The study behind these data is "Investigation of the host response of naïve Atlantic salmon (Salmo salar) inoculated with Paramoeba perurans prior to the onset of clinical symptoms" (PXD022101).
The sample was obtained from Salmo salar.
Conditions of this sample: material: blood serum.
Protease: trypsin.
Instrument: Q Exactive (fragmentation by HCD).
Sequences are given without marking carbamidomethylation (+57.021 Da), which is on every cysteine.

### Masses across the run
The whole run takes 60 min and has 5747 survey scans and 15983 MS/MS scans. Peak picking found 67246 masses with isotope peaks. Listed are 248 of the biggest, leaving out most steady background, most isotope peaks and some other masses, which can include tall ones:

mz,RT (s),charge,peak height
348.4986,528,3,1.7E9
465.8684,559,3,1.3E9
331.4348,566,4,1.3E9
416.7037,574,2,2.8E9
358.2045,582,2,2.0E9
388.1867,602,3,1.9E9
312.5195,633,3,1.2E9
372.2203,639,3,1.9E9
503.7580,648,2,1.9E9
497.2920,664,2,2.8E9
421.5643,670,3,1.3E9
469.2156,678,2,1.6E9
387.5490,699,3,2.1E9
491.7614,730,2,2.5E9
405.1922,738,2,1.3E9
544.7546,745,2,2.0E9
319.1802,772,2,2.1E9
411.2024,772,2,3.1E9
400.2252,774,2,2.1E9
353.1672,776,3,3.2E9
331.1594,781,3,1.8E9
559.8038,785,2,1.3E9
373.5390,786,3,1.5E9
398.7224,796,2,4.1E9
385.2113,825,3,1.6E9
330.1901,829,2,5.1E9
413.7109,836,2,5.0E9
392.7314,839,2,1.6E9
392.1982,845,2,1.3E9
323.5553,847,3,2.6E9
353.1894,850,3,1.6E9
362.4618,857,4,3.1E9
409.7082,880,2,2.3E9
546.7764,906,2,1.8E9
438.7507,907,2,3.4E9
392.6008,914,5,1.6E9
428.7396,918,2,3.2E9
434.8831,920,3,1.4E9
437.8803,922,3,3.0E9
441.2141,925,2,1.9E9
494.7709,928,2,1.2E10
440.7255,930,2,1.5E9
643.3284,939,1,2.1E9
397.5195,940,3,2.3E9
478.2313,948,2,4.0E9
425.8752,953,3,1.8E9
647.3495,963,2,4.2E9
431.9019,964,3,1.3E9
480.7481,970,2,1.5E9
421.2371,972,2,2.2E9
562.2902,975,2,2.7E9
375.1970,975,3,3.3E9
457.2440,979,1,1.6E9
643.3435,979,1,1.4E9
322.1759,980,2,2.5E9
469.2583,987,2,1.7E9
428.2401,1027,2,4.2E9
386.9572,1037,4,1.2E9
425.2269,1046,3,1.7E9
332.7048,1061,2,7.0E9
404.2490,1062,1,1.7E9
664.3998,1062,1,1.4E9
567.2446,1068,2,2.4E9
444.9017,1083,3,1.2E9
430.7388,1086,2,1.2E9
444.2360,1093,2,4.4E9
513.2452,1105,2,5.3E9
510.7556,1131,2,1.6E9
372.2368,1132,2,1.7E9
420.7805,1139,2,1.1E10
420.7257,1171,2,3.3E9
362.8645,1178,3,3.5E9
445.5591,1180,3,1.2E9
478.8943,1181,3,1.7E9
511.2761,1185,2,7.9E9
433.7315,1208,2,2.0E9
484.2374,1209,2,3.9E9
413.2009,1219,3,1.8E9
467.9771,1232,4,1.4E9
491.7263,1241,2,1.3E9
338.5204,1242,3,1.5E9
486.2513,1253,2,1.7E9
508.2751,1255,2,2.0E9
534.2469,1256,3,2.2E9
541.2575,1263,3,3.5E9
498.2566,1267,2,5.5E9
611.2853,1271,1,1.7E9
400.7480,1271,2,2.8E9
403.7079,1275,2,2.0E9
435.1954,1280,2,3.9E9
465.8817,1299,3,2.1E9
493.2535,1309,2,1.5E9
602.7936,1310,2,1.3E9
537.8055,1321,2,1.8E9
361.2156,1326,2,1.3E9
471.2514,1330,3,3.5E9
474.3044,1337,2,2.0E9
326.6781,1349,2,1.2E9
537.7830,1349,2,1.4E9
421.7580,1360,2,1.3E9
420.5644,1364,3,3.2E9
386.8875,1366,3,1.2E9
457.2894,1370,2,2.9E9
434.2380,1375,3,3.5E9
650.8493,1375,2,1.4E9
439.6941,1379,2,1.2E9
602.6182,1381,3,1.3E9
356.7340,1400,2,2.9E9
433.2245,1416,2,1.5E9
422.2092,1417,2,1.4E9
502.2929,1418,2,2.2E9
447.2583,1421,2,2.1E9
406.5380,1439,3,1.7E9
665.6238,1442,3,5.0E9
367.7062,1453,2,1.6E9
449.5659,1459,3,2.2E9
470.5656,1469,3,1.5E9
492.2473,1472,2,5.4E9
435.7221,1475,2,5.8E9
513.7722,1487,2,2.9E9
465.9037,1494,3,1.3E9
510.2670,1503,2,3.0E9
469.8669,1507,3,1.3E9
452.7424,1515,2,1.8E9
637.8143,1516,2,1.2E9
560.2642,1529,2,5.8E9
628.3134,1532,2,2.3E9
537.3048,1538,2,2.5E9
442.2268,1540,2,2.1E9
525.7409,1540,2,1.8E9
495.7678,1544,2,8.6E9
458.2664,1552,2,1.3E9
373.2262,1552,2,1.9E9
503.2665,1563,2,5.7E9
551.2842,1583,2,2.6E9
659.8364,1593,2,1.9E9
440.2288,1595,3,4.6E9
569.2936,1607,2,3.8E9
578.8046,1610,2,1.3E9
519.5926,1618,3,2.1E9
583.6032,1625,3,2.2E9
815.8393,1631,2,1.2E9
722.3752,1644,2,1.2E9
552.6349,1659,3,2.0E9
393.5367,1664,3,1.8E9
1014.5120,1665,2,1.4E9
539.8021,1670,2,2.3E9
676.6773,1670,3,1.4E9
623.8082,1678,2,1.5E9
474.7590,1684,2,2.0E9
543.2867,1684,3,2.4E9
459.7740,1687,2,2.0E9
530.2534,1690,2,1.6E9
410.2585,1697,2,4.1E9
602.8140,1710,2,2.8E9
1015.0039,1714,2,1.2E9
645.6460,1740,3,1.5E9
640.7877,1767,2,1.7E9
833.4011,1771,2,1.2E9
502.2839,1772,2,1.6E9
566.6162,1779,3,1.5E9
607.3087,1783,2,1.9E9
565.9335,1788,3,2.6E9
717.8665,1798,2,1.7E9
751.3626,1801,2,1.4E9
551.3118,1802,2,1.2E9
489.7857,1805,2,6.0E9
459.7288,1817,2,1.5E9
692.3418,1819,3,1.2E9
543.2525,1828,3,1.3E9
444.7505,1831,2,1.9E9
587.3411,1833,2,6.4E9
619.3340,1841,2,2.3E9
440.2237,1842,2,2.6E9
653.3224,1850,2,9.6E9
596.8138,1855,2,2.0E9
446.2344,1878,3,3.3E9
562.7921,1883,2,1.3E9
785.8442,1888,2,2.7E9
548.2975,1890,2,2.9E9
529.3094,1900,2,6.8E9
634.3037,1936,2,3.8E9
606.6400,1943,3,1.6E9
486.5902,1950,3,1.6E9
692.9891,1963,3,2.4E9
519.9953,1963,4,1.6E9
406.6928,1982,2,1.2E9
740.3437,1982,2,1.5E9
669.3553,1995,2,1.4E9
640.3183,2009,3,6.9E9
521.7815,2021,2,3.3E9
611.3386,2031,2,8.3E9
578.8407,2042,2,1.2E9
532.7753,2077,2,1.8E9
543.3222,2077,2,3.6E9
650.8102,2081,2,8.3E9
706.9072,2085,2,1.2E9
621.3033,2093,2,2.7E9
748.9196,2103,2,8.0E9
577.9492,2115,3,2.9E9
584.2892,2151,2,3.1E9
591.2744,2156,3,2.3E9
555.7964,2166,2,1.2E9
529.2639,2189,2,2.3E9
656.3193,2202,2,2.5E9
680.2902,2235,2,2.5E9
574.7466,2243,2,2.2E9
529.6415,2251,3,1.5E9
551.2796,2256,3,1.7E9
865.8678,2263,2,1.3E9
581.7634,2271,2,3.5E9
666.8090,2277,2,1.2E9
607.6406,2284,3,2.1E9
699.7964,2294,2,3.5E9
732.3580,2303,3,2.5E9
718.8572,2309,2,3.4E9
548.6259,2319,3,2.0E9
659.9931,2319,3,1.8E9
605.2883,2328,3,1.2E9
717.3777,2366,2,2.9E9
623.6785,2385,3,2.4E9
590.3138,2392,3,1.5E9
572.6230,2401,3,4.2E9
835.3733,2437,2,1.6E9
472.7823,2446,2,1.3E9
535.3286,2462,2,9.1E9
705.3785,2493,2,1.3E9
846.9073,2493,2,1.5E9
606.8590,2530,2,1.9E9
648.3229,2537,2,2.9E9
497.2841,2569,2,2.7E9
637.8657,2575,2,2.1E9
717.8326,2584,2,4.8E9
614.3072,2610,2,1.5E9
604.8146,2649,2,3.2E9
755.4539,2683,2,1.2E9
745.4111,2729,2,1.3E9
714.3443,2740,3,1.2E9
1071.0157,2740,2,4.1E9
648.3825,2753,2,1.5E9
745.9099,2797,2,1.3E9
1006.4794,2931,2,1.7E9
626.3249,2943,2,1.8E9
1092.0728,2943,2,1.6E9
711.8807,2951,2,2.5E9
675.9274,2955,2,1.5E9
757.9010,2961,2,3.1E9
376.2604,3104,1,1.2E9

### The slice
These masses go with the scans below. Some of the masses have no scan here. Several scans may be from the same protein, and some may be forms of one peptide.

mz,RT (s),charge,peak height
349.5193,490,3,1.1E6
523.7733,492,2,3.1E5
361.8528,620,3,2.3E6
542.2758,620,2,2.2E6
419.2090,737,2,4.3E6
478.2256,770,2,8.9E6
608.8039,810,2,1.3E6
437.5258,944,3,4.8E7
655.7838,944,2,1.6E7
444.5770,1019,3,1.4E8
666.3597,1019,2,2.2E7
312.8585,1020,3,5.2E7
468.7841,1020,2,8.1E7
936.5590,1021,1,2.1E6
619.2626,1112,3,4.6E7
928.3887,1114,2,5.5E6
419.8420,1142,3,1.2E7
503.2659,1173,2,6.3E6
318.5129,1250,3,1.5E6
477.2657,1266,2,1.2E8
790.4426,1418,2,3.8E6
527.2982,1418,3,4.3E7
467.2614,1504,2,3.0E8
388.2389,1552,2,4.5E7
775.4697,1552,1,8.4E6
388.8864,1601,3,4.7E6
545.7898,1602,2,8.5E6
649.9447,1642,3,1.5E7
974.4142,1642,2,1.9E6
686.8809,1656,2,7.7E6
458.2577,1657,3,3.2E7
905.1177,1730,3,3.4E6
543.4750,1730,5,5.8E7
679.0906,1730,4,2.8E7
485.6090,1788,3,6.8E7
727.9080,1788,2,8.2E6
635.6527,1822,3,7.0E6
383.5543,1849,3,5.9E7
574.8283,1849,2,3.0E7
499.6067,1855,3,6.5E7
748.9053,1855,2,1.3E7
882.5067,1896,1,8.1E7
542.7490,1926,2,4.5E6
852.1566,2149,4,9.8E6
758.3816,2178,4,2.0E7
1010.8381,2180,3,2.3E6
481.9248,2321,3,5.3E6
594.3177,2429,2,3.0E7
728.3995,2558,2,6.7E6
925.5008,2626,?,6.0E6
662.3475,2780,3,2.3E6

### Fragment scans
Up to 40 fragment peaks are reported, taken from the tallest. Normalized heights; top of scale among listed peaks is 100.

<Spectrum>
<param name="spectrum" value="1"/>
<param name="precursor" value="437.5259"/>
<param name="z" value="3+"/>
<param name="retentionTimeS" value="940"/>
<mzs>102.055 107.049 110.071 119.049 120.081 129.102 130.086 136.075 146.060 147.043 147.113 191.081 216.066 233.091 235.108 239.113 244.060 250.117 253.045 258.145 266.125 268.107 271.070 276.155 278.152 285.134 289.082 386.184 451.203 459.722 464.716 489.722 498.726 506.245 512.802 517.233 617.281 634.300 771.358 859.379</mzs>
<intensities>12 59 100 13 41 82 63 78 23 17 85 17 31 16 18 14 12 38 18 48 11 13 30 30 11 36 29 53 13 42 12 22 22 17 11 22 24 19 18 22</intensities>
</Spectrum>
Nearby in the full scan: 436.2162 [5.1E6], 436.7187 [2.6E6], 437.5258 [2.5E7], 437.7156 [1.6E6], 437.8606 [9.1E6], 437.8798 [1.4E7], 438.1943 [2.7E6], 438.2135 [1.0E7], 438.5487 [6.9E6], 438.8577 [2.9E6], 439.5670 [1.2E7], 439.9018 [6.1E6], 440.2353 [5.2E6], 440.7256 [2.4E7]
Possible identities: {"NYDFHQTEEK": "confident"}
Ion assignments:
147.11  y1
276.16  y2
506.25  y4
634.30  y5
771.36  y6
386.18  y6++
459.72  y7++
517.23  y8++
129.10  y1-H2O
130.09  y1-NH3
258.15  y2-H2O
617.28  y5-NH3
451.20  y7-NH3++
250.12  a2
266.13  int. HQ
285.13  int. FH
102.06  E immonium
110.07  H immonium
120.08  F immonium
136.08  Y immonium

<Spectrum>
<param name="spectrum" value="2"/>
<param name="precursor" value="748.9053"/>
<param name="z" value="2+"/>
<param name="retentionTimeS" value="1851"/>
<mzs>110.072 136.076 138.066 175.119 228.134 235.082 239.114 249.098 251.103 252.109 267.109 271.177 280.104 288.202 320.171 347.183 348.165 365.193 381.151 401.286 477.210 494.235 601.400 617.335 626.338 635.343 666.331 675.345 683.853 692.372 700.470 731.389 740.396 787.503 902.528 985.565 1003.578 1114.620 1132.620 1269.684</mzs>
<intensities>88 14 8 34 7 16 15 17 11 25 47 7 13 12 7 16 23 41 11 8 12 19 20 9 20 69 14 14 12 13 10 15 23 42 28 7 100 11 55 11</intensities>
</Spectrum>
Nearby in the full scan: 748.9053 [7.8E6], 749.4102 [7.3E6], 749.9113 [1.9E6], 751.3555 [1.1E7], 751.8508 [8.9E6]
Possible identities: {"INHETDSVSLILR": "confident"}
Ion assignments:
175.12  y1
288.20  y2
401.29  y3
601.40  y5
700.47  y6
787.50  y7
902.53  y8
1003.58  y9
1132.62  y10
1269.68  y11
635.34  y11++
228.13  b2
365.19  b3
494.24  b4
271.18  y2-NH3
985.57  y9-H2O
626.34  y11-H2O++
683.85  y12-NH3++
347.18  b3-H2O
348.17  b3-NH3
477.21  b4-NH3
740.40  precursor-NH3++
239.11  int. HE-CO
249.10  int. HE-H2O
252.11  int. NH
267.11  int. HE
381.15  int. NHE
110.07  H immonium

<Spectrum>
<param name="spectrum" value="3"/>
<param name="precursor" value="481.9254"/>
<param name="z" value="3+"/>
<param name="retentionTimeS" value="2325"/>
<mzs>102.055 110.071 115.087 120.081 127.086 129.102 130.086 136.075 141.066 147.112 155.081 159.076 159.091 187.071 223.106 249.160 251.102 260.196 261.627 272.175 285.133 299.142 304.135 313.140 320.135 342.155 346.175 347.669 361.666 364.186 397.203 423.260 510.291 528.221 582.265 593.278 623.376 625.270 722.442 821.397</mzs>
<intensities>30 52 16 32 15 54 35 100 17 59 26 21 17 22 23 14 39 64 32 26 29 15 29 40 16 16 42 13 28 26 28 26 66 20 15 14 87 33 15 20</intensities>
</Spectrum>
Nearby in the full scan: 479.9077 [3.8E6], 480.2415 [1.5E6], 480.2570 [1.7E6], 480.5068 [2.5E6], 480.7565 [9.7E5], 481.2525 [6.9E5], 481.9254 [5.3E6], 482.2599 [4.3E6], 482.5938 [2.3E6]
Possible identities: {"GEFHGPPVLSYLK": "confident"}
Ion assignments:
147.11  y1
260.20  y2
423.26  y3
510.29  y4
623.38  y5
722.44  y6
187.07  b2
528.22  b5
625.27  b6
313.14  b6++
361.67  b7++
821.40  b8
129.10  y1-H2O
130.09  y1-NH3
304.14  b6-H2O++
159.08  a2
127.09  int. GP-CO
155.08  int. GP
223.11  int. SY-CO
251.10  int. SY
285.13  int. FH
342.16  int. FHG
346.18  int. LSY-H2O
364.19  int. LSY
102.06  E immonium
110.07  H immonium
120.08  F immonium
136.08  Y immonium

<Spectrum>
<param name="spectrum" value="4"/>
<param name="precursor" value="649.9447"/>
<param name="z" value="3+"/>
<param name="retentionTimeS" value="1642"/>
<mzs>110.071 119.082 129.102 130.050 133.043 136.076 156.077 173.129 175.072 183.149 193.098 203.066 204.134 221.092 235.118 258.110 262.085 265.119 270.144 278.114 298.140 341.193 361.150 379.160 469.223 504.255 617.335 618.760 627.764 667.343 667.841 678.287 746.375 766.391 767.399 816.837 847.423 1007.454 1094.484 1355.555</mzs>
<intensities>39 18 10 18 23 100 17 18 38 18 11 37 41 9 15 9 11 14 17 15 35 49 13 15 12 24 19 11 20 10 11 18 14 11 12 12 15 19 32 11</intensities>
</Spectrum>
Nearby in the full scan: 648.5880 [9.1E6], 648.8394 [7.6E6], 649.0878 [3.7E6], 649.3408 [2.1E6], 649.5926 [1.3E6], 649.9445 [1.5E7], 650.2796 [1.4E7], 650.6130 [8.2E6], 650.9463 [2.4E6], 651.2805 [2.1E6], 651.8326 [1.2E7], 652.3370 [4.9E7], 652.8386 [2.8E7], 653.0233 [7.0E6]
Possible identities: {"DSIGGYTCSCTELYHGK": "confident"}
Ion assignments:
204.13  y2
341.19  y3
504.26  y4
617.34  y5
746.38  y6
847.42  y7
1007.45  y8
1094.48  y9
627.76  y10++
1355.56  y11
678.29  y11++
816.84  y14++
203.07  b2
129.10  y1-H2O
618.76  y10-H2O++
298.14  b3-H2O
175.07  a2
193.10  int. GY-CO
221.09  int. GY
262.09  int. TC
278.11  int. GGY
379.16  int. GGYT
110.07  H immonium
133.04  C(cam) immonium
136.08  Y immonium

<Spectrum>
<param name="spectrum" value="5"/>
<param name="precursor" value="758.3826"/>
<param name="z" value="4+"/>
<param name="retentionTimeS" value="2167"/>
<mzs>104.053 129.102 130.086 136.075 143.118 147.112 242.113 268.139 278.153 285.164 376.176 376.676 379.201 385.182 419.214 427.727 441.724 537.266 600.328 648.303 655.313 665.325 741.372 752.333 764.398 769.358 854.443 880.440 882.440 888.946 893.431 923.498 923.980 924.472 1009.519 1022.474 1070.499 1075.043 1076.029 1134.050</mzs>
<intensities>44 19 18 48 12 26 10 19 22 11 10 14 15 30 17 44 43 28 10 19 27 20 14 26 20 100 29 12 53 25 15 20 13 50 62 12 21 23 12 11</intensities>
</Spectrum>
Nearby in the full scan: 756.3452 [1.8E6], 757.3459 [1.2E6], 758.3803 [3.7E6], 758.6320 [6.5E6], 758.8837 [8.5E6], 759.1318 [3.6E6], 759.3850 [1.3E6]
Possible identities: {"QRPTGDNIMGIAARPPVAYEEVQGTTMK": "confident"}
Ion assignments:
147.11  y1
278.15  y2
379.20  y3
537.27  y5
665.33  y6
764.40  y7
893.43  y8
1022.47  y9
888.95  y16++
924.47  y17++
1009.52  y19++
1075.04  y20++
285.16  b2
655.31  b6
769.36  b7
385.18  b7++
882.44  b8
441.72  b8++
1070.50  b10
741.37  b14++
923.50  b18++
1134.05  b21++
129.10  y1-H2O
130.09  y1-NH3
648.30  y6-NH3
880.44  y16-NH3++
268.14  b2-NH3
752.33  b7-NH3
376.18  b7-H2O++
376.68  b7-NH3++
854.44  a8
104.05  M immonium
136.08  Y immonium

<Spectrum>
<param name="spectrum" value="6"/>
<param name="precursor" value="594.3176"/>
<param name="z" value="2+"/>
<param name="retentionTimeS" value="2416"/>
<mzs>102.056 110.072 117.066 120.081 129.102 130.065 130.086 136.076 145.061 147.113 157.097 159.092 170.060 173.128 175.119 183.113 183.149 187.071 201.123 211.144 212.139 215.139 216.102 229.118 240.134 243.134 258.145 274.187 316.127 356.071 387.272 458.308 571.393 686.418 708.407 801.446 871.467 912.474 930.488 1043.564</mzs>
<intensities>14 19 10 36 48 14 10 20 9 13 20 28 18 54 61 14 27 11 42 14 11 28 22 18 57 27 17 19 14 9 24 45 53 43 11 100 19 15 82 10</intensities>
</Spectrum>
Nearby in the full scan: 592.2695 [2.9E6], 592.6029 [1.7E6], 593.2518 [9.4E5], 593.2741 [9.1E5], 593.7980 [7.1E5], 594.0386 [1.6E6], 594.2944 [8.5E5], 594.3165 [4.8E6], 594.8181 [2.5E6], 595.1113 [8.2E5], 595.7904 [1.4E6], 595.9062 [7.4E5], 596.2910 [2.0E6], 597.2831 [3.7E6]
Possible identities: {"GSLEDDLALVR": "confident"}
Ion assignments:
175.12  y1
274.19  y2
387.27  y3
458.31  y4
571.39  y5
686.42  y6
801.45  y7
930.49  y8
1043.56  y9
145.06  b2
258.15  b3
912.47  y8-H2O
240.13  b3-H2O
117.07  a2
173.13  int. SL-CO
183.11  int. SL-H2O
201.12  int. SL
215.14  int. LE-CO
229.12  int. DL
243.13  int. LE
102.06  E immonium

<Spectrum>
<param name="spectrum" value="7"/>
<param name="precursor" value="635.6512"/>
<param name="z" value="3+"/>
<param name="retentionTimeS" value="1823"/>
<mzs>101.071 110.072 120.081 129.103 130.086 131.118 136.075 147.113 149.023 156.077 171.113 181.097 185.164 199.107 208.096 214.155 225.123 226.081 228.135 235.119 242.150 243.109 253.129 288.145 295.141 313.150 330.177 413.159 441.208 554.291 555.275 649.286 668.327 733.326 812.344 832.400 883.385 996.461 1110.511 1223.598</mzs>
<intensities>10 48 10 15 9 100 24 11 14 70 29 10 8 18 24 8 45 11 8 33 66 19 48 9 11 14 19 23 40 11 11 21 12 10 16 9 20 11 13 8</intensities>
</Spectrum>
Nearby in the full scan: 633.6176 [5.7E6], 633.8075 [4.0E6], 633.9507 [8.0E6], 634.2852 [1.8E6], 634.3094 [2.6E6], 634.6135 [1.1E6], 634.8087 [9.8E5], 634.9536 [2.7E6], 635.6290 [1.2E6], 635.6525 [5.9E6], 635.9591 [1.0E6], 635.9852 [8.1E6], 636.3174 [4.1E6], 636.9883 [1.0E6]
Possible identities: {"LQPTNQINIAYHVCPH": "confident"}
Ion assignments:
156.08  y1
253.13  y2
413.16  y3
649.29  y5
812.34  y6
883.39  y7
996.46  y8
1110.51  y9
1223.60  y10
832.40  y14++
242.15  b2
554.29  b5
235.12  y2-H2O
225.12  b2-NH3
214.16  a2
171.11  int. PT-CO
181.10  int. PT-H2O
199.11  int. PT
228.14  int. IN
243.11  int. NQ
295.14  int. PTN-H2O
313.15  int. PTN
441.21  int. QPTN
101.07  Q immonium
110.07  H immonium
136.08  Y immonium

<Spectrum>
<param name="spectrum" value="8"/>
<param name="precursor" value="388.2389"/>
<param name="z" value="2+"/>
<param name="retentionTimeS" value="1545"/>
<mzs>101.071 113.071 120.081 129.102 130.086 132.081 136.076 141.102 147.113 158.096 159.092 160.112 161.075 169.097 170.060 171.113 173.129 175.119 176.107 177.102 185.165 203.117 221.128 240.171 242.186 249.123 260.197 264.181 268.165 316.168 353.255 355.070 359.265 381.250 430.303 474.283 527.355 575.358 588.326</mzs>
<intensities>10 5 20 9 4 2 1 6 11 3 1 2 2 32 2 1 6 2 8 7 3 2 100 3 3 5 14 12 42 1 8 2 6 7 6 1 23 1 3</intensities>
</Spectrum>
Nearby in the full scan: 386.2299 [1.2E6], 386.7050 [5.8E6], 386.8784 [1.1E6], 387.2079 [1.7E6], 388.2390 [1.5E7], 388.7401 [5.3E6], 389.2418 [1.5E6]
Possible identities: {"TFPAVIK": "confident"}
Ion assignments:
147.11  y1
260.20  y2
359.27  y3
430.30  y4
527.36  y5
264.18  y5++
249.12  b2
129.10  y1-H2O
130.09  y1-NH3
242.19  y2-H2O
221.13  a2
141.10  int. PA-CO
169.10  int. PA
171.11  int. AV
268.17  int. PAV
381.25  int. PAVI
120.08  F immonium

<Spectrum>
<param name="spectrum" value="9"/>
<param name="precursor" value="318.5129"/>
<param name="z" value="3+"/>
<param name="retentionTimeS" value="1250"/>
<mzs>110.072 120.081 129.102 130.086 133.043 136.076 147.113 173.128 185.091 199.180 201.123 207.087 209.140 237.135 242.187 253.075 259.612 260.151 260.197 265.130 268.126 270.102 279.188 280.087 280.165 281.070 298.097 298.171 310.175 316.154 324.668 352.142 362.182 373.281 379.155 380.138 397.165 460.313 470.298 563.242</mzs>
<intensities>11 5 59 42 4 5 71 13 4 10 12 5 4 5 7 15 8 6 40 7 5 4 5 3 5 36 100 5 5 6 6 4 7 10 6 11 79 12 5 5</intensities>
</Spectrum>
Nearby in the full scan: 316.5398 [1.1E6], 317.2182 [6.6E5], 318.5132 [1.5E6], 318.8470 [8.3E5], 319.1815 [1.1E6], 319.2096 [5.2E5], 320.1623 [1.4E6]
Possible identities: {"CHVPSLLK": "confident"}
Ion assignments:
147.11  y1
260.20  y2
373.28  y3
460.31  y4
279.19  y5++
298.10  b2
397.17  b3
129.10  y1-H2O
130.09  y1-NH3
242.19  y2-H2O
280.09  b2-H2O
379.16  b3-H2O
563.24  b5-H2O
133.04  a1
270.10  a2
173.13  int. SL-CO
185.09  int. PS
201.12  int. SL
209.14  int. HV-CO
237.14  int. HV
110.07  H immonium

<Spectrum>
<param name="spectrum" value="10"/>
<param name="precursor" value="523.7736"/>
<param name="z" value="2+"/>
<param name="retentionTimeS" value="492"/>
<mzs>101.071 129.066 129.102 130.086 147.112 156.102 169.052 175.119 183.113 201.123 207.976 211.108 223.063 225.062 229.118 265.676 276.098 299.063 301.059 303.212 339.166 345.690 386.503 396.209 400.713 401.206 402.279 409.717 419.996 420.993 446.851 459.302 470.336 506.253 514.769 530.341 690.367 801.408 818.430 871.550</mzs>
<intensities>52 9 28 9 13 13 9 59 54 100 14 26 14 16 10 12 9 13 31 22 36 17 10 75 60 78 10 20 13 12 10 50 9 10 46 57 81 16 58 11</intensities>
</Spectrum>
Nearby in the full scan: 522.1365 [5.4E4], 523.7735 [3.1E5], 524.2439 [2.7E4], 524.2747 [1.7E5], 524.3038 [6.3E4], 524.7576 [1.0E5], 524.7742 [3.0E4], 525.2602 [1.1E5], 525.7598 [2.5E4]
Possible identities: {"EVQCAGVKR": "confident"}
Ion assignments:
175.12  y1
303.21  y2
402.28  y3
459.30  y4
530.34  y5
265.68  y5++
690.37  y6
345.69  y6++
818.43  y7
409.72  y7++
229.12  b2
801.41  y7-NH3
401.21  y7-NH3++
211.11  b2-H2O
339.17  b3-H2O
201.12  a2
514.77  precursor-H2O++
129.07  int. AG
101.07  Q immonium

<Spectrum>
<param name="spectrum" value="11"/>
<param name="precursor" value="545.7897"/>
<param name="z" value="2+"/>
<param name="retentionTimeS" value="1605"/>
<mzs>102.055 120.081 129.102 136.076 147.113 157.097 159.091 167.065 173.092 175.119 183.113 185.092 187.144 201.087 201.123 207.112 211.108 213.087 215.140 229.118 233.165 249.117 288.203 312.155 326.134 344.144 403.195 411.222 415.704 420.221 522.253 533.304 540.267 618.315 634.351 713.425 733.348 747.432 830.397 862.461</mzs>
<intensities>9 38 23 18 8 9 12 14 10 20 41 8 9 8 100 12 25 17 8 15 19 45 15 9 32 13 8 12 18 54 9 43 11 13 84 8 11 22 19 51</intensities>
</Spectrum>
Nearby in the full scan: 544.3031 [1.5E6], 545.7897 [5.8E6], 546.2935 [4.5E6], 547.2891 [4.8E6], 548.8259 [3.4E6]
Possible identities: {"EVDITIGSTR": "confident"}
Ion assignments:
175.12  y1
420.22  y4
533.30  y5
634.35  y6
747.43  y7
862.46  y8
229.12  b2
344.14  b3
403.20  y4-NH3
211.11  b2-H2O
326.13  b3-H2O
540.27  b5-H2O
102.06  a1
201.12  a2
187.14  int. IT-CO
215.14  int. IT

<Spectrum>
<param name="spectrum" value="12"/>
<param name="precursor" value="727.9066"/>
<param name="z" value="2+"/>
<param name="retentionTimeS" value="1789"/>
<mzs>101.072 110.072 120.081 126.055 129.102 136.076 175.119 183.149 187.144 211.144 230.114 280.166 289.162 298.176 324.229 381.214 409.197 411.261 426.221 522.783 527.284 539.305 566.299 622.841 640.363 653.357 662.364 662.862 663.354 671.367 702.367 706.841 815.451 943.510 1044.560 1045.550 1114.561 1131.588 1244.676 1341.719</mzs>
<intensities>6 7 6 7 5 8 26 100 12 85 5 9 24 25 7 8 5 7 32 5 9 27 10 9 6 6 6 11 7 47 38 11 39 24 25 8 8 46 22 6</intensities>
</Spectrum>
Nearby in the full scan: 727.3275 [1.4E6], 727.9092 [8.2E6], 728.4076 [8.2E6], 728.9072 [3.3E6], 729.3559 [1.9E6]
Possible identities: {"IPLSTQLYIHNR": "confident"}
Ion assignments:
175.12  y1
289.16  y2
426.22  y3
539.31  y4
702.37  y5
815.45  y6
943.51  y7
1044.56  y8
522.78  y8++
1131.59  y9
566.30  y9++
1244.68  y10
622.84  y10++
1341.72  y11
671.37  y11++
211.14  b2
324.23  b3
411.26  b4
640.36  b6
409.20  y3-NH3
1114.56  y9-NH3
662.36  y11-H2O++
183.15  a2
230.11  int. TQ
280.17  int. PLS-H2O
298.18  int. PLS
527.28  int. PLSTQ
101.07  Q immonium
110.07  H immonium
136.08  Y immonium

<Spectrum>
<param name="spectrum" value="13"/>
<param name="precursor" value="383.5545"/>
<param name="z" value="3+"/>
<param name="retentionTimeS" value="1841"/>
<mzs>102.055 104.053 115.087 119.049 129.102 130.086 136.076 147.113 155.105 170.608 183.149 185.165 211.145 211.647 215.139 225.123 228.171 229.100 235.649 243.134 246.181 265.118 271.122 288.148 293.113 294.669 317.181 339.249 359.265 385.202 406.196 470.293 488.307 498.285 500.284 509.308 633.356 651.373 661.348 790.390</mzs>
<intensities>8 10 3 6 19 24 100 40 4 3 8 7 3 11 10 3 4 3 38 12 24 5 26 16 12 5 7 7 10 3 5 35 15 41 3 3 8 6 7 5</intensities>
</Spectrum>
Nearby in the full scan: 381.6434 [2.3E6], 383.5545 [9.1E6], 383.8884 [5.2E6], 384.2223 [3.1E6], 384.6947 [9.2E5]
Possible identities: {"MRPLYELVK": "confident"}
Ion assignments:
147.11  y1
246.18  y2
359.27  y3
488.31  y4
651.37  y5
509.31  y8++
288.15  b2
385.20  b3
498.29  b4
661.35  b5
790.39  b6
129.10  y1-H2O
130.09  y1-NH3
228.17  y2-H2O
470.29  y4-H2O
235.65  y4-H2O++
633.36  y5-H2O
317.18  y5-H2O++
271.12  b2-NH3
183.15  int. PL-CO
211.15  int. PL
215.14  int. EL-CO
225.12  int. EL-H2O
243.13  int. EL
265.12  int. YE-CO
293.11  int. YE
406.20  int. LYE
102.06  E immonium
104.05  M immonium
136.08  Y immonium

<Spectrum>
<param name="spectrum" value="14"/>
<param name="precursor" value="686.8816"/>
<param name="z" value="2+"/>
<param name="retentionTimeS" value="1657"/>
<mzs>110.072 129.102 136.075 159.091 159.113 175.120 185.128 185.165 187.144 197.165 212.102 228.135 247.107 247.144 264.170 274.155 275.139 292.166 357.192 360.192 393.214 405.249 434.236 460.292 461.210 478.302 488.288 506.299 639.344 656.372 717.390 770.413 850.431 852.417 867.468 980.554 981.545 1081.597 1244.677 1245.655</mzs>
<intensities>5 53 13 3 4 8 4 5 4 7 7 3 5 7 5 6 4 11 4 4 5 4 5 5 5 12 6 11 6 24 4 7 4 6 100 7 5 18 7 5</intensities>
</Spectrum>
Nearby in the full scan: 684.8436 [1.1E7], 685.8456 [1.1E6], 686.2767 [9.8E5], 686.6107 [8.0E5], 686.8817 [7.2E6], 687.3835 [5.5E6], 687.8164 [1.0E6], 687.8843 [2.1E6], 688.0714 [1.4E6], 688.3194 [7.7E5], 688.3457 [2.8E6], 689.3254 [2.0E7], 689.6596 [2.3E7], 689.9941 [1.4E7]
Possible identities: {"KYTLPNPPSISR": "confident"}
Ion assignments:
175.12  y1
656.37  y6
770.41  y7
867.47  y8
434.24  y8++
980.55  y9
1081.60  y10
1244.68  y11
292.17  b2
393.21  b3
506.30  b4
717.39  b6
639.34  y6-NH3
850.43  y8-NH3
274.16  b2-H2O
275.14  b2-NH3
488.29  b4-H2O
264.17  a2
478.30  a4
212.10  int. PN
136.08  Y immonium

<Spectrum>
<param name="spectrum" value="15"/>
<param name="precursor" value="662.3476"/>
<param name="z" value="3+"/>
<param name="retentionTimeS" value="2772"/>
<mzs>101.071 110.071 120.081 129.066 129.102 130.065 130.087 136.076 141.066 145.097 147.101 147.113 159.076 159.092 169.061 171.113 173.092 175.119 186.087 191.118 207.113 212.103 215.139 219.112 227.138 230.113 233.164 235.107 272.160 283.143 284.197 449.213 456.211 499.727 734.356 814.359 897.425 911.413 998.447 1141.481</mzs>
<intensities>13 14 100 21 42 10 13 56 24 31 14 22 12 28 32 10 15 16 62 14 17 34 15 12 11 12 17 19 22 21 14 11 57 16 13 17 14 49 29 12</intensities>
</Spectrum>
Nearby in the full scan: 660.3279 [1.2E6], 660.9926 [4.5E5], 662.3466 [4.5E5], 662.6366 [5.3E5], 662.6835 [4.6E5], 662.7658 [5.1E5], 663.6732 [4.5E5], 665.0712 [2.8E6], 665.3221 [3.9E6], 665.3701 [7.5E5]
Possible identities: {"GTAFLTGLLLSPPTSHGCR": "probable"}
Ion assignments:
175.12  y1
814.36  y7
911.41  y8
456.21  y8++
998.45  y9
499.73  y9++
159.08  b2
230.11  b3
141.07  b2-H2O
212.10  b3-H2O
272.16  int. LTG
284.20  int. GLL
110.07  H immonium
120.08  F immonium

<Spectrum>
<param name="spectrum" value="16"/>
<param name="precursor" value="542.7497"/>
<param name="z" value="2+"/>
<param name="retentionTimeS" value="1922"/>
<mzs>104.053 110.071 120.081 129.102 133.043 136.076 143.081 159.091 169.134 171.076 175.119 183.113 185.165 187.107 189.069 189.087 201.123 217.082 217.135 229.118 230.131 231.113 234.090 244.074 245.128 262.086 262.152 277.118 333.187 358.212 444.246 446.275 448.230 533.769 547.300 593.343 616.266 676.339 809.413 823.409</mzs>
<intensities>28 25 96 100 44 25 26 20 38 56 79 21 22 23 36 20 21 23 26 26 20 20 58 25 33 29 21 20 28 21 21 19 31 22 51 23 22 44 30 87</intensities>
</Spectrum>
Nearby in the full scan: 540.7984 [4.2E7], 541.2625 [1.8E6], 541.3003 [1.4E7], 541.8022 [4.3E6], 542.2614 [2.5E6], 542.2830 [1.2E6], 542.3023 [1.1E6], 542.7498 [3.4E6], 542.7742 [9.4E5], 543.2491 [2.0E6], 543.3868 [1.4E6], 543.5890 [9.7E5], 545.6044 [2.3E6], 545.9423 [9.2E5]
Possible identities: {"CTFEVWSR": "confident"}
Ion assignments:
175.12  y1
262.15  y2
448.23  y3
547.30  y4
676.34  y5
823.41  y6
262.09  b2
244.07  b2-H2O
133.04  a1
234.09  a2
201.12  int. EV-CO
229.12  int. EV
277.12  int. FE
120.08  F immonium
159.09  W immonium

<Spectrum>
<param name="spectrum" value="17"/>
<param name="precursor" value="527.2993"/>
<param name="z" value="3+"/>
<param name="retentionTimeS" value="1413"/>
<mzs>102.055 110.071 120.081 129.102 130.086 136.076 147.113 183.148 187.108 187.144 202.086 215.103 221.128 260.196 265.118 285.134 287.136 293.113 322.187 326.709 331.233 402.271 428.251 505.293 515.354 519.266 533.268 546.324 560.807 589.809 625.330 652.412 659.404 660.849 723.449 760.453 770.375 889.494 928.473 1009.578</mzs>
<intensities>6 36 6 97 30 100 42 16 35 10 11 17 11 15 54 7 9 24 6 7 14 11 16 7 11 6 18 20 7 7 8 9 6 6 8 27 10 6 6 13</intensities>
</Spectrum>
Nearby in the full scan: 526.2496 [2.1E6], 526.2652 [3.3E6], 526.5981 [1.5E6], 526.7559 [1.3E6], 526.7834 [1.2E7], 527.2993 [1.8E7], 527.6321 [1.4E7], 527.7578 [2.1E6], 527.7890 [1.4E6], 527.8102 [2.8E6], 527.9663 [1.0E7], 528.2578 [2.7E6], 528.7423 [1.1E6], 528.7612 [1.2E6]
Possible identities: {"KVDVEGGATAHIAALK": "confident"}
Ion assignments:
147.11  y1
260.20  y2
331.23  y3
402.27  y4
515.35  y5
652.41  y6
326.71  y6++
723.45  y7
1009.58  y11
505.29  y11++
928.47  b10
533.27  b11++
589.81  b12++
625.33  b13++
660.85  b14++
129.10  y1-H2O
130.09  y1-NH3
560.81  y12-H2O++
287.14  int. GGAT
322.19  int. AHI
102.06  E immonium
110.07  H immonium

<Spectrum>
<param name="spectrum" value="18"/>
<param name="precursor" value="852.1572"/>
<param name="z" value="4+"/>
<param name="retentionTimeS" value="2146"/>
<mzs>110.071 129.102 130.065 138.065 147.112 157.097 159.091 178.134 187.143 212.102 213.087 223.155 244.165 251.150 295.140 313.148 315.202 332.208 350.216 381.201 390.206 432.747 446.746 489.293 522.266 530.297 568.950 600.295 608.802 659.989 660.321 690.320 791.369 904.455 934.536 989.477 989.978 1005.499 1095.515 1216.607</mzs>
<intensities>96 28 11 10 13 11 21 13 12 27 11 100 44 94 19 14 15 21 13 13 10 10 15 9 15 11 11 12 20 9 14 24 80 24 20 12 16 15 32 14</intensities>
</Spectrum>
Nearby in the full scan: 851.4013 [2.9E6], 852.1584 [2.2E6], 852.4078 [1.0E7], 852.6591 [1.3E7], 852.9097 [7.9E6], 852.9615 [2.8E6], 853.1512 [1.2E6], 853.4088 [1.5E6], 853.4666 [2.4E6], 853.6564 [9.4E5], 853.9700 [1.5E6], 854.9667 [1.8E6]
Possible identities: {"HIVGDKEIICDSSLHWSPDPNTITCSQAPK": "confident"}
Ion assignments:
147.11  y1
244.17  y2
315.20  y3
530.30  y5
690.32  y6
791.37  y7
904.46  y8
1005.50  y9
1216.61  y11
608.80  y11++
251.15  b2
350.22  b3
522.27  b5
390.21  b7++
446.75  b8++
568.95  b15+++
989.48  b17++
659.99  b17+++
1095.52  b19++
129.10  y1-H2O
332.21  b3-H2O
381.20  b7-H2O++
223.16  a2
157.10  int. VG
212.10  int. PN
213.09  int. PD
295.14  int. PNT-H2O
313.15  int. PNT
110.07  H immonium
159.09  W immonium
660.32  b17+++ iso1
989.98  b17++ iso1

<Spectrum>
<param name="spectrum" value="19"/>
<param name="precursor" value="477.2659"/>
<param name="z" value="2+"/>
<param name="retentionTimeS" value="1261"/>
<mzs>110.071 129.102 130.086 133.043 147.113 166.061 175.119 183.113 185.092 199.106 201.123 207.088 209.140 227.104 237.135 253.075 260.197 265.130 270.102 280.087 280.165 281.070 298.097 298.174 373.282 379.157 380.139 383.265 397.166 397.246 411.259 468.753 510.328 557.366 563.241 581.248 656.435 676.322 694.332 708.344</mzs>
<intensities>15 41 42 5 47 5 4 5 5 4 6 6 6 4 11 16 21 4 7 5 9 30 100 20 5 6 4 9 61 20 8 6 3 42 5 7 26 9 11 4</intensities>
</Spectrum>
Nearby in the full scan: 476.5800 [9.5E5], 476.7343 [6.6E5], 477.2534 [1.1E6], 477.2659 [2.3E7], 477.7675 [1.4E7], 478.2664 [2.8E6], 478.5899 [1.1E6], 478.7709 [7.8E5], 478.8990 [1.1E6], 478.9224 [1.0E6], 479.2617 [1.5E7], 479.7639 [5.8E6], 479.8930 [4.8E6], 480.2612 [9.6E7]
Same neutral mass as scan 9, at another charge and at about the same time. Shared peaks include that scan's b2, b3, y1, y2 and y3.
Possible identities: {"CHVPSLLK": "confident"}
Ion assignments:
147.11  y1
260.20  y2
373.28  y3
557.37  y5
656.44  y6
397.25  y7++
298.10  b2
397.17  b3
581.25  b5
694.33  b6
129.10  y1-H2O
130.09  y1-NH3
280.09  b2-H2O
379.16  b3-H2O
563.24  b5-H2O
676.32  b6-H2O
133.04  a1
270.10  a2
468.75  precursor-NH3++
183.11  int. SL-H2O
185.09  int. PS
201.12  int. SL
209.14  int. HV-CO
237.14  int. HV
280.17  int. PSL-H2O
298.17  int. PSL
411.26  int. PSLL
110.07  H immonium

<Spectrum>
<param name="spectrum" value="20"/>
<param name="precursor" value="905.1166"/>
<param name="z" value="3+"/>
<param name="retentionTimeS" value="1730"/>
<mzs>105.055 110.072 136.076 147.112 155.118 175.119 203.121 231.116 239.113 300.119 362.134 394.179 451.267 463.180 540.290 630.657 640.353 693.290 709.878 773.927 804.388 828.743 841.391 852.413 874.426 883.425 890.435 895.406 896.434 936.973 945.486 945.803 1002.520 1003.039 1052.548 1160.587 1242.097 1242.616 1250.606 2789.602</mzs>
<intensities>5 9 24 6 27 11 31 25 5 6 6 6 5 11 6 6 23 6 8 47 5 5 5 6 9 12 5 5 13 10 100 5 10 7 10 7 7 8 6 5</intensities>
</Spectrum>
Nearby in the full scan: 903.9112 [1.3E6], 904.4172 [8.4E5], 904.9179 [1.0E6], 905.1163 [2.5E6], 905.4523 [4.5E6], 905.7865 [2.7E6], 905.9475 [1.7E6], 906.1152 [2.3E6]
Possible identities: {"VMYSETIPMDKPIEARPDSHIQR": "probable"}
Ion assignments:
175.12  y1
640.35  y5
540.29  y9++
709.88  y12++
773.93  y13++
945.49  y16++
1052.55  y18++
1160.59  y20++
231.12  b2
394.18  b3
936.97  y16-NH3++
693.29  b6-H2O
203.12  a2
300.12  int. PDS
110.07  H immonium
136.08  Y immonium

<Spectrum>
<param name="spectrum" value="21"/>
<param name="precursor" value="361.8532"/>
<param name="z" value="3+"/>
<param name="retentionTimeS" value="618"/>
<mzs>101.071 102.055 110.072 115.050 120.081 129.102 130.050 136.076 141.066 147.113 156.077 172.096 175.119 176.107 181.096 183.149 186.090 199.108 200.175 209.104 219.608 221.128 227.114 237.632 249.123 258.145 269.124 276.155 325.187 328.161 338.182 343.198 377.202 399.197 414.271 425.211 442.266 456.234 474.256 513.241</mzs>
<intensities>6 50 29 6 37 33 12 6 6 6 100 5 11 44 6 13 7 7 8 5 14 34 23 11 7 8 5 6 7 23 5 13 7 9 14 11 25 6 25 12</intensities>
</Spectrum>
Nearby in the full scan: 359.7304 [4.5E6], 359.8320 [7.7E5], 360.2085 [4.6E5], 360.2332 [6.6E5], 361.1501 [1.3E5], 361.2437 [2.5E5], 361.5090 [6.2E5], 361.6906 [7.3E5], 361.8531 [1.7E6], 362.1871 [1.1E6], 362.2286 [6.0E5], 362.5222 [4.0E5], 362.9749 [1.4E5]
Compared with scan 17, the neutral mass is about 496.34 Da lighter. Moved by the same mass: that scan's y6 to 156.08 (y1 here), y7 to 227.11 (y2 here), y11 to 513.24 (y6 here).
Possible identities: {"KVDVEGGATAH": "confident"}
Ion assignments:
156.08  y1
227.11  y2
328.16  y3
399.20  y4
513.24  y6
343.20  b3
442.27  b4
209.10  y2-H2O
219.61  y5-H2O++
325.19  b3-H2O
200.18  a2
414.27  a4
115.05  int. GG
102.06  E immonium
110.07  H immonium

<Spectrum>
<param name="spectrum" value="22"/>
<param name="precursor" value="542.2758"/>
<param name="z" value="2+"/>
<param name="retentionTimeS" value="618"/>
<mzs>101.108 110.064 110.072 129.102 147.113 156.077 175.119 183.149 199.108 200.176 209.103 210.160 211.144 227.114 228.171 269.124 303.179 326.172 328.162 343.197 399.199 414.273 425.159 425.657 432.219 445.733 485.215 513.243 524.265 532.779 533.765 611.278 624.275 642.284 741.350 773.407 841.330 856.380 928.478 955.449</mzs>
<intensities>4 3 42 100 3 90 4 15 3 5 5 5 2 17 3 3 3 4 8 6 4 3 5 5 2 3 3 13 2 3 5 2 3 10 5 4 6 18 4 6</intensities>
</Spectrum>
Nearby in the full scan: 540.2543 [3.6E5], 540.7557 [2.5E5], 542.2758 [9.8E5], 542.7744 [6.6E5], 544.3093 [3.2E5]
Same neutral mass as scan 21, at another charge and at about the same time. Recurring here: that scan's b3, y1, y2, y3, y4 and y6.
Possible identities: {"KVDVEGGATAH": "confident"}
Ion assignments:
156.08  y1
227.11  y2
328.16  y3
399.20  y4
513.24  y6
642.28  y7
741.35  y8
856.38  y9
955.45  y10
228.17  b2
343.20  b3
928.48  b10
209.10  y2-H2O
624.28  y7-H2O
210.16  b2-H2O
211.14  b2-NH3
326.17  b3-NH3
101.11  a1
200.18  a2
533.77  precursor-NH3++
110.07  H immonium

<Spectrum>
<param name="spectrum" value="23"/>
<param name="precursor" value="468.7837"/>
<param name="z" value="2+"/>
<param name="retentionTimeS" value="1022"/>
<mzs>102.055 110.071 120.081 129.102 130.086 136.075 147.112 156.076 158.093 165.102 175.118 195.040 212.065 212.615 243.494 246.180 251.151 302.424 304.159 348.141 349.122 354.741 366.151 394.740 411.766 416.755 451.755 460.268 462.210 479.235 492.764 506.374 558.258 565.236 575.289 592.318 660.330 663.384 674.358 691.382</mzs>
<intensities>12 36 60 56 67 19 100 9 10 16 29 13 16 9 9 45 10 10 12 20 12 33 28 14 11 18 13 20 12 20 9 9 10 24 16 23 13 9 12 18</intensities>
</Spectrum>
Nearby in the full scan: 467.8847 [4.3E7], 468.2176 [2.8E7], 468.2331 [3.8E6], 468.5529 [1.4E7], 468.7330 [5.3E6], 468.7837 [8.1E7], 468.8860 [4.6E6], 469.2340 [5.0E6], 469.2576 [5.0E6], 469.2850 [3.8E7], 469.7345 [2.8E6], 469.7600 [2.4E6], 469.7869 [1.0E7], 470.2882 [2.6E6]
Possible identities: {"NNHLLVVK": "confident"}
Ion assignments:
147.11  y1
246.18  y2
354.74  y6++
411.77  y7++
366.15  b3
479.24  b4
592.32  b5
691.38  b6
129.10  y1-H2O
130.09  y1-NH3
212.07  b2-NH3
348.14  b3-H2O
349.12  b3-NH3
462.21  b4-NH3
575.29  b5-NH3
674.36  b6-NH3
460.27  precursor-NH3++
251.15  int. HL
110.07  H immonium

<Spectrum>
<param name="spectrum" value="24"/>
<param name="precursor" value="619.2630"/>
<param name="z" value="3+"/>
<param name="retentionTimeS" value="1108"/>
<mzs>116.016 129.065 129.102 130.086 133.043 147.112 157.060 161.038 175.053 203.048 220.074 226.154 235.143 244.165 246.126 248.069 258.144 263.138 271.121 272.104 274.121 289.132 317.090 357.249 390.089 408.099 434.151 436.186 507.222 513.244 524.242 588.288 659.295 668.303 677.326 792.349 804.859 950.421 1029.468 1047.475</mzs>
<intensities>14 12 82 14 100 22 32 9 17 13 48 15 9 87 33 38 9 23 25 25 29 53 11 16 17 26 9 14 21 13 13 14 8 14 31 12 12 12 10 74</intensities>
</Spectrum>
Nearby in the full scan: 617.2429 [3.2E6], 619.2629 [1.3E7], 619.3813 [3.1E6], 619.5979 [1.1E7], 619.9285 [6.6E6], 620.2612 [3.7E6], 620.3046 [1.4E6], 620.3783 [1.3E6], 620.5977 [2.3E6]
Possible identities: {"CSCICKPGTDGLACEK": "confident"}
Ion assignments:
147.11  y1
436.19  y3
507.22  y4
677.33  y6
792.35  y7
950.42  y9
1047.48  y10
524.24  y10++
588.29  y11++
668.30  y12++
804.86  y14++
248.07  b2
408.10  b3
129.10  y1-H2O
130.09  y1-NH3
258.14  y2-H2O
1029.47  y10-H2O
659.30  y12-H2O++
390.09  b3-H2O
133.04  a1
220.07  a2
226.15  int. KP
246.13  int. CI-CO
274.12  int. CI
289.13  int. CK
434.15  int. CIC

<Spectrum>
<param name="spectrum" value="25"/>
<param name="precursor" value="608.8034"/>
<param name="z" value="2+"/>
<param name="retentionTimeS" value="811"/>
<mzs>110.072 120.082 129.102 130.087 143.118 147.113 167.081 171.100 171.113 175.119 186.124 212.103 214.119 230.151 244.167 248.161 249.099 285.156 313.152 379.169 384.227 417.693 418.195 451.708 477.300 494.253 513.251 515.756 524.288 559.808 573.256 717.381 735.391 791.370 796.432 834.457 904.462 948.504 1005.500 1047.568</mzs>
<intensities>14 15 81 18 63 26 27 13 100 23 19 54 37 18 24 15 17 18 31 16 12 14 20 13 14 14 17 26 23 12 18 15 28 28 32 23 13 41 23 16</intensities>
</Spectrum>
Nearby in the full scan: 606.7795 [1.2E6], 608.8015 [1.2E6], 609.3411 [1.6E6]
Against scan 18, this peptide measures about 2189.01 Da lighter. The peaks in common include scan 18's y1, y2, y7, y8 and y9.
Possible identities: {"PNTITCSQAPK": "confident"}
Ion assignments:
147.11  y1
244.17  y2
791.37  y7
904.46  y8
1005.50  y9
212.10  b2
313.15  b3
129.10  y1-H2O
130.09  y1-NH3
494.25  y9-H2O++
285.16  a3

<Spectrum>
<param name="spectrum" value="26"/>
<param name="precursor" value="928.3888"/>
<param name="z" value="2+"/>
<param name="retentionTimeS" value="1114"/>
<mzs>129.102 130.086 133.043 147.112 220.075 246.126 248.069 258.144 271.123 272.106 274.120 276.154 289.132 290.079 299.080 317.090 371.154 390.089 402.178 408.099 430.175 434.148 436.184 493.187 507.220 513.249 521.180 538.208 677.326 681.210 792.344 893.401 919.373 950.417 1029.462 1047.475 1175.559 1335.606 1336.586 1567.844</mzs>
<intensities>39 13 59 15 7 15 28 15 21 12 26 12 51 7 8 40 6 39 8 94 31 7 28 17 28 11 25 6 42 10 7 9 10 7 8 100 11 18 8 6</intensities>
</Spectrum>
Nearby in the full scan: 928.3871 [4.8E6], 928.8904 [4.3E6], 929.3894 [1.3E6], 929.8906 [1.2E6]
Same neutral mass as scan 24, at another charge and at about the same time. The peaks in common include scan 24's b2, b3, y1, y3, y4, y6, y9 and y10.
Possible identities: {"CSCICKPGTDGLACEK": "confident"}
Ion assignments:
147.11  y1
276.15  y2
436.18  y3
507.22  y4
677.33  y6
893.40  y8
950.42  y9
1047.48  y10
1175.56  y11
1335.61  y12
248.07  b2
408.10  b3
521.18  b4
681.21  b5
129.10  y1-H2O
130.09  y1-NH3
258.14  y2-H2O
1029.46  y10-H2O
390.09  b3-H2O
133.04  a1
220.08  a2
493.19  a4
246.13  int. CI-CO
274.12  int. CI
289.13  int. CK
290.08  int. CE
371.15  int. PGTD
402.18  int. GLAC
434.15  int. CIC

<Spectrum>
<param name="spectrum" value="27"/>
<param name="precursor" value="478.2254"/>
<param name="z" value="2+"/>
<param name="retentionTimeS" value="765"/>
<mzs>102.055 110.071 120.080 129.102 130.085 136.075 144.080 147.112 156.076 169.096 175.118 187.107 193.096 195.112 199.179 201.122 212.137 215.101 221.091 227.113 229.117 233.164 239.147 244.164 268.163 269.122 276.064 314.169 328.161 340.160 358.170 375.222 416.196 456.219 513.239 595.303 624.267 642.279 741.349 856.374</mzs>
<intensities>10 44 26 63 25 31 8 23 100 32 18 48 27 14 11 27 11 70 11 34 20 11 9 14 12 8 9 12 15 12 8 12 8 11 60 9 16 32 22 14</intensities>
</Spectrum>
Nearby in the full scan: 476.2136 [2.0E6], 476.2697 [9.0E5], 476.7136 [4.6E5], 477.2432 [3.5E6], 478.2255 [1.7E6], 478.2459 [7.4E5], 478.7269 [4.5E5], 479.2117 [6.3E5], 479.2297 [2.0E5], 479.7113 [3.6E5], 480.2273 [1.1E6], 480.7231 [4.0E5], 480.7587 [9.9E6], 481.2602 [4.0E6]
Compared with scan 22, the neutral mass is about 128.10 Da lighter. The peaks in common include scan 22's y1, y2, y3, y6, y7, y8 and y9. Moved by the same mass: that scan's b3 to 215.10 (b2 here).
Possible identities: {"VDVEGGATAH": "confident"}
Ion assignments:
156.08  y1
227.11  y2
328.16  y3
456.22  y5
513.24  y6
642.28  y7
741.35  y8
856.37  y9
215.10  b2
314.17  b3
624.27  y7-H2O
187.11  a2
201.12  int. VE-CO
229.12  int. VE
102.06  E immonium
110.07  H immonium

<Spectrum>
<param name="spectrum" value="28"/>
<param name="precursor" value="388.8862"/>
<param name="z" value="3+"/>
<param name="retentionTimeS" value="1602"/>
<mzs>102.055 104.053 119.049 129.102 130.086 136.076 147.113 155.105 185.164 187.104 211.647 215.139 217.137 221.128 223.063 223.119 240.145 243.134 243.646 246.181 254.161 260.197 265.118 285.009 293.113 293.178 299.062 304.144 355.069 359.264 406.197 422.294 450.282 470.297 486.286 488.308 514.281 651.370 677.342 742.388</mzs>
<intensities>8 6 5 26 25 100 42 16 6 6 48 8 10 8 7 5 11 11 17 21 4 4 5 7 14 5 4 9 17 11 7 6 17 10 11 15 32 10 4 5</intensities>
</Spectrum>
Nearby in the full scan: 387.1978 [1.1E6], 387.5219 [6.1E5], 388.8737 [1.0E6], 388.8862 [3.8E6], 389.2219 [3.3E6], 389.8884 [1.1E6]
Compared with scan 13, the neutral mass is about 16.00 Da heavier. Shared peaks include scan 13's y1, y2, y3, y4 and y5. Shifted by that mass: scan 13's b2 to 304.14, b4 to 514.28, b5 to 677.34.
Possible identities: {"M(ox)RPLYELVK": "confident"}
Ion assignments:
147.11  y1
246.18  y2
359.26  y3
488.31  y4
651.37  y5
304.14  b2
514.28  b4
677.34  b5
129.10  y1-H2O
130.09  y1-NH3
470.30  y4-H2O
240.15  b2-CH4SO
450.28  b4-CH4SO
742.39  b6-CH4SO
486.29  a4
215.14  int. EL-CO
243.13  int. EL
254.16  int. RP
265.12  int. YE-CO
293.11  int. YE
406.20  int. LYE
102.06  E immonium
104.05  M immonium
136.08  Y immonium

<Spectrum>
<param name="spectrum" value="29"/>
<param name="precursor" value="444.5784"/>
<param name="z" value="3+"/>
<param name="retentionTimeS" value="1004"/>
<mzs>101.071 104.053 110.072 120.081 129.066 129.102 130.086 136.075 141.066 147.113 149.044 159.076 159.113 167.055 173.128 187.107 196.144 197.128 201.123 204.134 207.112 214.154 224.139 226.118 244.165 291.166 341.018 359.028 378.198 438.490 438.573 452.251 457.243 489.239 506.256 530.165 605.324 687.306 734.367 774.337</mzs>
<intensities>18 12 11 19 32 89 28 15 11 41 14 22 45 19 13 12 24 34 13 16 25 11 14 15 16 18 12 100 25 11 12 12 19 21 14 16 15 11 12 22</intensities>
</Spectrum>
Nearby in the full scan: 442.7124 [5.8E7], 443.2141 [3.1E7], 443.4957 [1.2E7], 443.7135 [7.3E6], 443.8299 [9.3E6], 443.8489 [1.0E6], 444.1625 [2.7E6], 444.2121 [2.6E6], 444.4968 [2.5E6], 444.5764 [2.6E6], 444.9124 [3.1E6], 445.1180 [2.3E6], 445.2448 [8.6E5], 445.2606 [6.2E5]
Possible identities: {"QLLDKEVQSSGK": "confident"}
Ion assignments:
147.11  y1
204.13  y2
291.17  y3
378.20  y4
506.26  y5
605.32  y6
734.37  y7
129.10  y1-H2O
130.09  y1-NH3
187.11  y2-NH3
224.14  b2-H2O
452.25  b4-H2O
101.07  a1
214.15  a2
438.57  precursor-H2O+++

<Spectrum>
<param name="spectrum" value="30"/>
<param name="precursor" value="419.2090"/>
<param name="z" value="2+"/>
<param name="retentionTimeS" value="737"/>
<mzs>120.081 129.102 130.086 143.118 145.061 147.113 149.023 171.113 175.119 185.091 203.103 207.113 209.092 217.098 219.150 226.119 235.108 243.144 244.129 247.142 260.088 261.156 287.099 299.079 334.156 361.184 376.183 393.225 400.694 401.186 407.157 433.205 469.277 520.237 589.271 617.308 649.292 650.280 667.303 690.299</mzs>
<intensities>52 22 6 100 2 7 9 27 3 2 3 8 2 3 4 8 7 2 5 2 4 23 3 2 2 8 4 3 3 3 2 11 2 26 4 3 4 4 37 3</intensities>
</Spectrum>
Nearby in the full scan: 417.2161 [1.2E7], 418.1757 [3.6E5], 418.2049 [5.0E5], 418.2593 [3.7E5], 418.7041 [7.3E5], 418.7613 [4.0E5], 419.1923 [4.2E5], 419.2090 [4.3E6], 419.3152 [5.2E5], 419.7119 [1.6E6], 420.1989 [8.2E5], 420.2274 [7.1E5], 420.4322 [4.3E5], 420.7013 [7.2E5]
Possible identities: {"AVFSGDNK": "confident"}
Ion assignments:
147.11  y1
261.16  y2
376.18  y3
433.21  y4
520.24  y5
667.30  y6
334.16  y6++
171.11  b2
129.10  y1-H2O
130.09  y1-NH3
243.14  y2-H2O
244.13  y2-NH3
649.29  y6-H2O
650.28  y6-NH3
143.12  a2
145.06  int. SG
207.11  int. FS-CO
217.10  int. FS-H2O
219.15  int. VF-CO
235.11  int. FS
247.14  int. VF
260.09  int. SGD
287.10  int. GDN
407.16  int. FSGD
120.08  F immonium

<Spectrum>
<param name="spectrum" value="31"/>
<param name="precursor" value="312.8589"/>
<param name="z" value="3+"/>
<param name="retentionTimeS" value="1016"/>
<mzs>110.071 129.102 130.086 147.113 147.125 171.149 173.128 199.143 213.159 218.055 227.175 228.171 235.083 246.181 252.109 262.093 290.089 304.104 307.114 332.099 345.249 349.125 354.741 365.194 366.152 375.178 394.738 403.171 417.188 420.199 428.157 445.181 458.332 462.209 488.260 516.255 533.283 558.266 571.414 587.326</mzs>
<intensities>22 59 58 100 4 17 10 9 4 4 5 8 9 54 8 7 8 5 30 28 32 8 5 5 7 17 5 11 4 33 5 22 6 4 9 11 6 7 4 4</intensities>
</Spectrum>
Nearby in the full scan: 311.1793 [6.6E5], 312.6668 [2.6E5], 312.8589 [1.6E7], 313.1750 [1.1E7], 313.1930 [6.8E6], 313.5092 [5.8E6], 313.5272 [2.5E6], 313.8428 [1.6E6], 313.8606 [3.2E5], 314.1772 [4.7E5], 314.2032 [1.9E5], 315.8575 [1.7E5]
The same neutral mass as scan 23, at another charge and at about the same time. Shared peaks include scan 23's b3, y1, y2 and y6++.
Possible identities: {"NNHLLVVK": "confident"}
Ion assignments:
147.11  y1
246.18  y2
345.25  y3
173.13  y3++
458.33  y4
571.41  y5
354.74  y6++
366.15  b3
129.10  y1-H2O
130.09  y1-NH3
228.17  y2-H2O
349.13  b3-NH3
462.21  b4-NH3
171.15  int. VV-CO
199.14  int. VV
213.16  int. LV
227.18  int. LL
252.11  int. NH
365.19  int. NHL
110.07  H immonium

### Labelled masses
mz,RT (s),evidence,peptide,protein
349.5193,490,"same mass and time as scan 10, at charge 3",EVQCAGVKR,CO7
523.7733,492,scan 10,EVQCAGVKR,CO7
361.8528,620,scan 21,KVDVEGGATAH,CO7
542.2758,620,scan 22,KVDVEGGATAH,CO7
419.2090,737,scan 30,AVFSGDNK,CO7
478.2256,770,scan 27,VDVEGGATAH,CO7
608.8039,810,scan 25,PNTITCSQAPK,CO7
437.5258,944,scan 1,NYDFHQTEEK,CO7
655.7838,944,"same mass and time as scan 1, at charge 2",NYDFHQTEEK,CO7
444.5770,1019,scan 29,QLLDKEVQSSGK,Inter-alpha-trypsin inhibitor heavy chain H3 isoform X1 (A0A1S3P657)
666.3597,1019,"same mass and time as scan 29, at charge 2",QLLDKEVQSSGK,Inter-alpha-trypsin inhibitor heavy chain H3 isoform X1 (A0A1S3P657)
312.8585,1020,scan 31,NNHLLVVK,CO7
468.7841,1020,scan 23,NNHLLVVK,CO7
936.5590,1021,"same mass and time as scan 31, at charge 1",NNHLLVVK,CO7
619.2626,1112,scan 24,CSCICKPGTDGLACEK,CO7
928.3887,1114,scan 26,CSCICKPGTDGLACEK,CO7
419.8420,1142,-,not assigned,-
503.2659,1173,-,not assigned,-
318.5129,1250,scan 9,CHVPSLLK,CO7
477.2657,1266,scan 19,CHVPSLLK,CO7
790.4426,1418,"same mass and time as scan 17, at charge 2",KVDVEGGATAHIAALK,CO7
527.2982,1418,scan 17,KVDVEGGATAHIAALK,CO7
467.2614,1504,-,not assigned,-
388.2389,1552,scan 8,TFPAVIK,CO7
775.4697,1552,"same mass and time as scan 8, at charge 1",TFPAVIK,CO7
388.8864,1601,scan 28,M(ox)RPLYELVK,CO7
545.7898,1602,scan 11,EVDITIGSTR,Inter-alpha-trypsin inhibitor heavy chain H3 isoform X1 (A0A1S3P657)
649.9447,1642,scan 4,DSIGGYTCSCTELYHGK,prozb
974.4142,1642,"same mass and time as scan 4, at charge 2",DSIGGYTCSCTELYHGK,prozb
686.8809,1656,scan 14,KYTLPNPPSISR,CO7
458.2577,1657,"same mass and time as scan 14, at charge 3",KYTLPNPPSISR,CO7
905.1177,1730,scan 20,VMYSETIPMDKPIEARPDSHIQR,Inter-alpha-trypsin inhibitor heavy chain H3 isoform X1 (A0A1S3P657)
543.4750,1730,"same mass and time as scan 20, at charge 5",VMYSETIPMDKPIEARPDSHIQR,Inter-alpha-trypsin inhibitor heavy chain H3 isoform X1 (A0A1S3P657)
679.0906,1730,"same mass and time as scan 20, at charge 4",VMYSETIPMDKPIEARPDSHIQR,Inter-alpha-trypsin inhibitor heavy chain H3 isoform X1 (A0A1S3P657)
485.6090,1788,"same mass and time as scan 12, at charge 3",IPLSTQLYIHNR,prozb
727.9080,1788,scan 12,IPLSTQLYIHNR,prozb
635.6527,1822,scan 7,LQPTNQINIAYHVCPH,prozb
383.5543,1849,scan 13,MRPLYELVK,CO7
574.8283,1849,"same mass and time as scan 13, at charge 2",MRPLYELVK,CO7
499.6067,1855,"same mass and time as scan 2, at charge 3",INHETDSVSLILR,Inter-alpha-trypsin inhibitor heavy chain H3 isoform X1 (A0A1S3P657)
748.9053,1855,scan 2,INHETDSVSLILR,Inter-alpha-trypsin inhibitor heavy chain H3 isoform X1 (A0A1S3P657)
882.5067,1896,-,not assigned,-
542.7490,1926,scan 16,CTFEVWSR,CYT
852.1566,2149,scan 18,HIVGDKEIICDSSLHWSPDPNTITCSQAPK,CO7
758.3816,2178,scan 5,QRPTGDNIMGIAARPPVAYEEVQGTTMK,Inter-alpha-trypsin inhibitor heavy chain H3 isoform X1 (A0A1S3P657)
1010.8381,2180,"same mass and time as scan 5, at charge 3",QRPTGDNIMGIAARPPVAYEEVQGTTMK,Inter-alpha-trypsin inhibitor heavy chain H3 isoform X1 (A0A1S3P657)
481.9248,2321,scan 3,GEFHGPPVLSYLK,a variant or close relative of prozb
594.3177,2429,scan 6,GSLEDDLALVR,prozb
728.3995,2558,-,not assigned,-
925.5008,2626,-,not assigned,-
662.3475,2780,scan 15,GTAFLTGLLLSPPTSHGCR,a variant or close relative of prozb

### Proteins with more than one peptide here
- Scans 1, 8, 9, 10, 13, 14, 17, 18, 19, 21, 22, 23, 24, 25, 26, 27, 28, 30 and 31: 14 peptides of Complement component C7 (CO7, B5X0R1). These scans cover residues 170-177, 229-238, 241-248, 354-365, 371-386, 409-415, 418-435, 470-485, 629-636 and 662-691 of its 845 residues.
- Scans 2, 5, 11, 20 and 29: 5 peptides of Inter-alpha-trypsin inhibitor heavy chain H3 isoform X1 (LOC106583443, A0A1S3P657). These scans cover residues 508-530, 539-550, 809-821, 824-833 and 853-880 of its 929 residues.
- Scans 3, 4, 6, 7, 12 and 15: 6 peptides of Vitamin K-dependent protein Z (prozb, A0A1S3MXU2) or of its close relatives.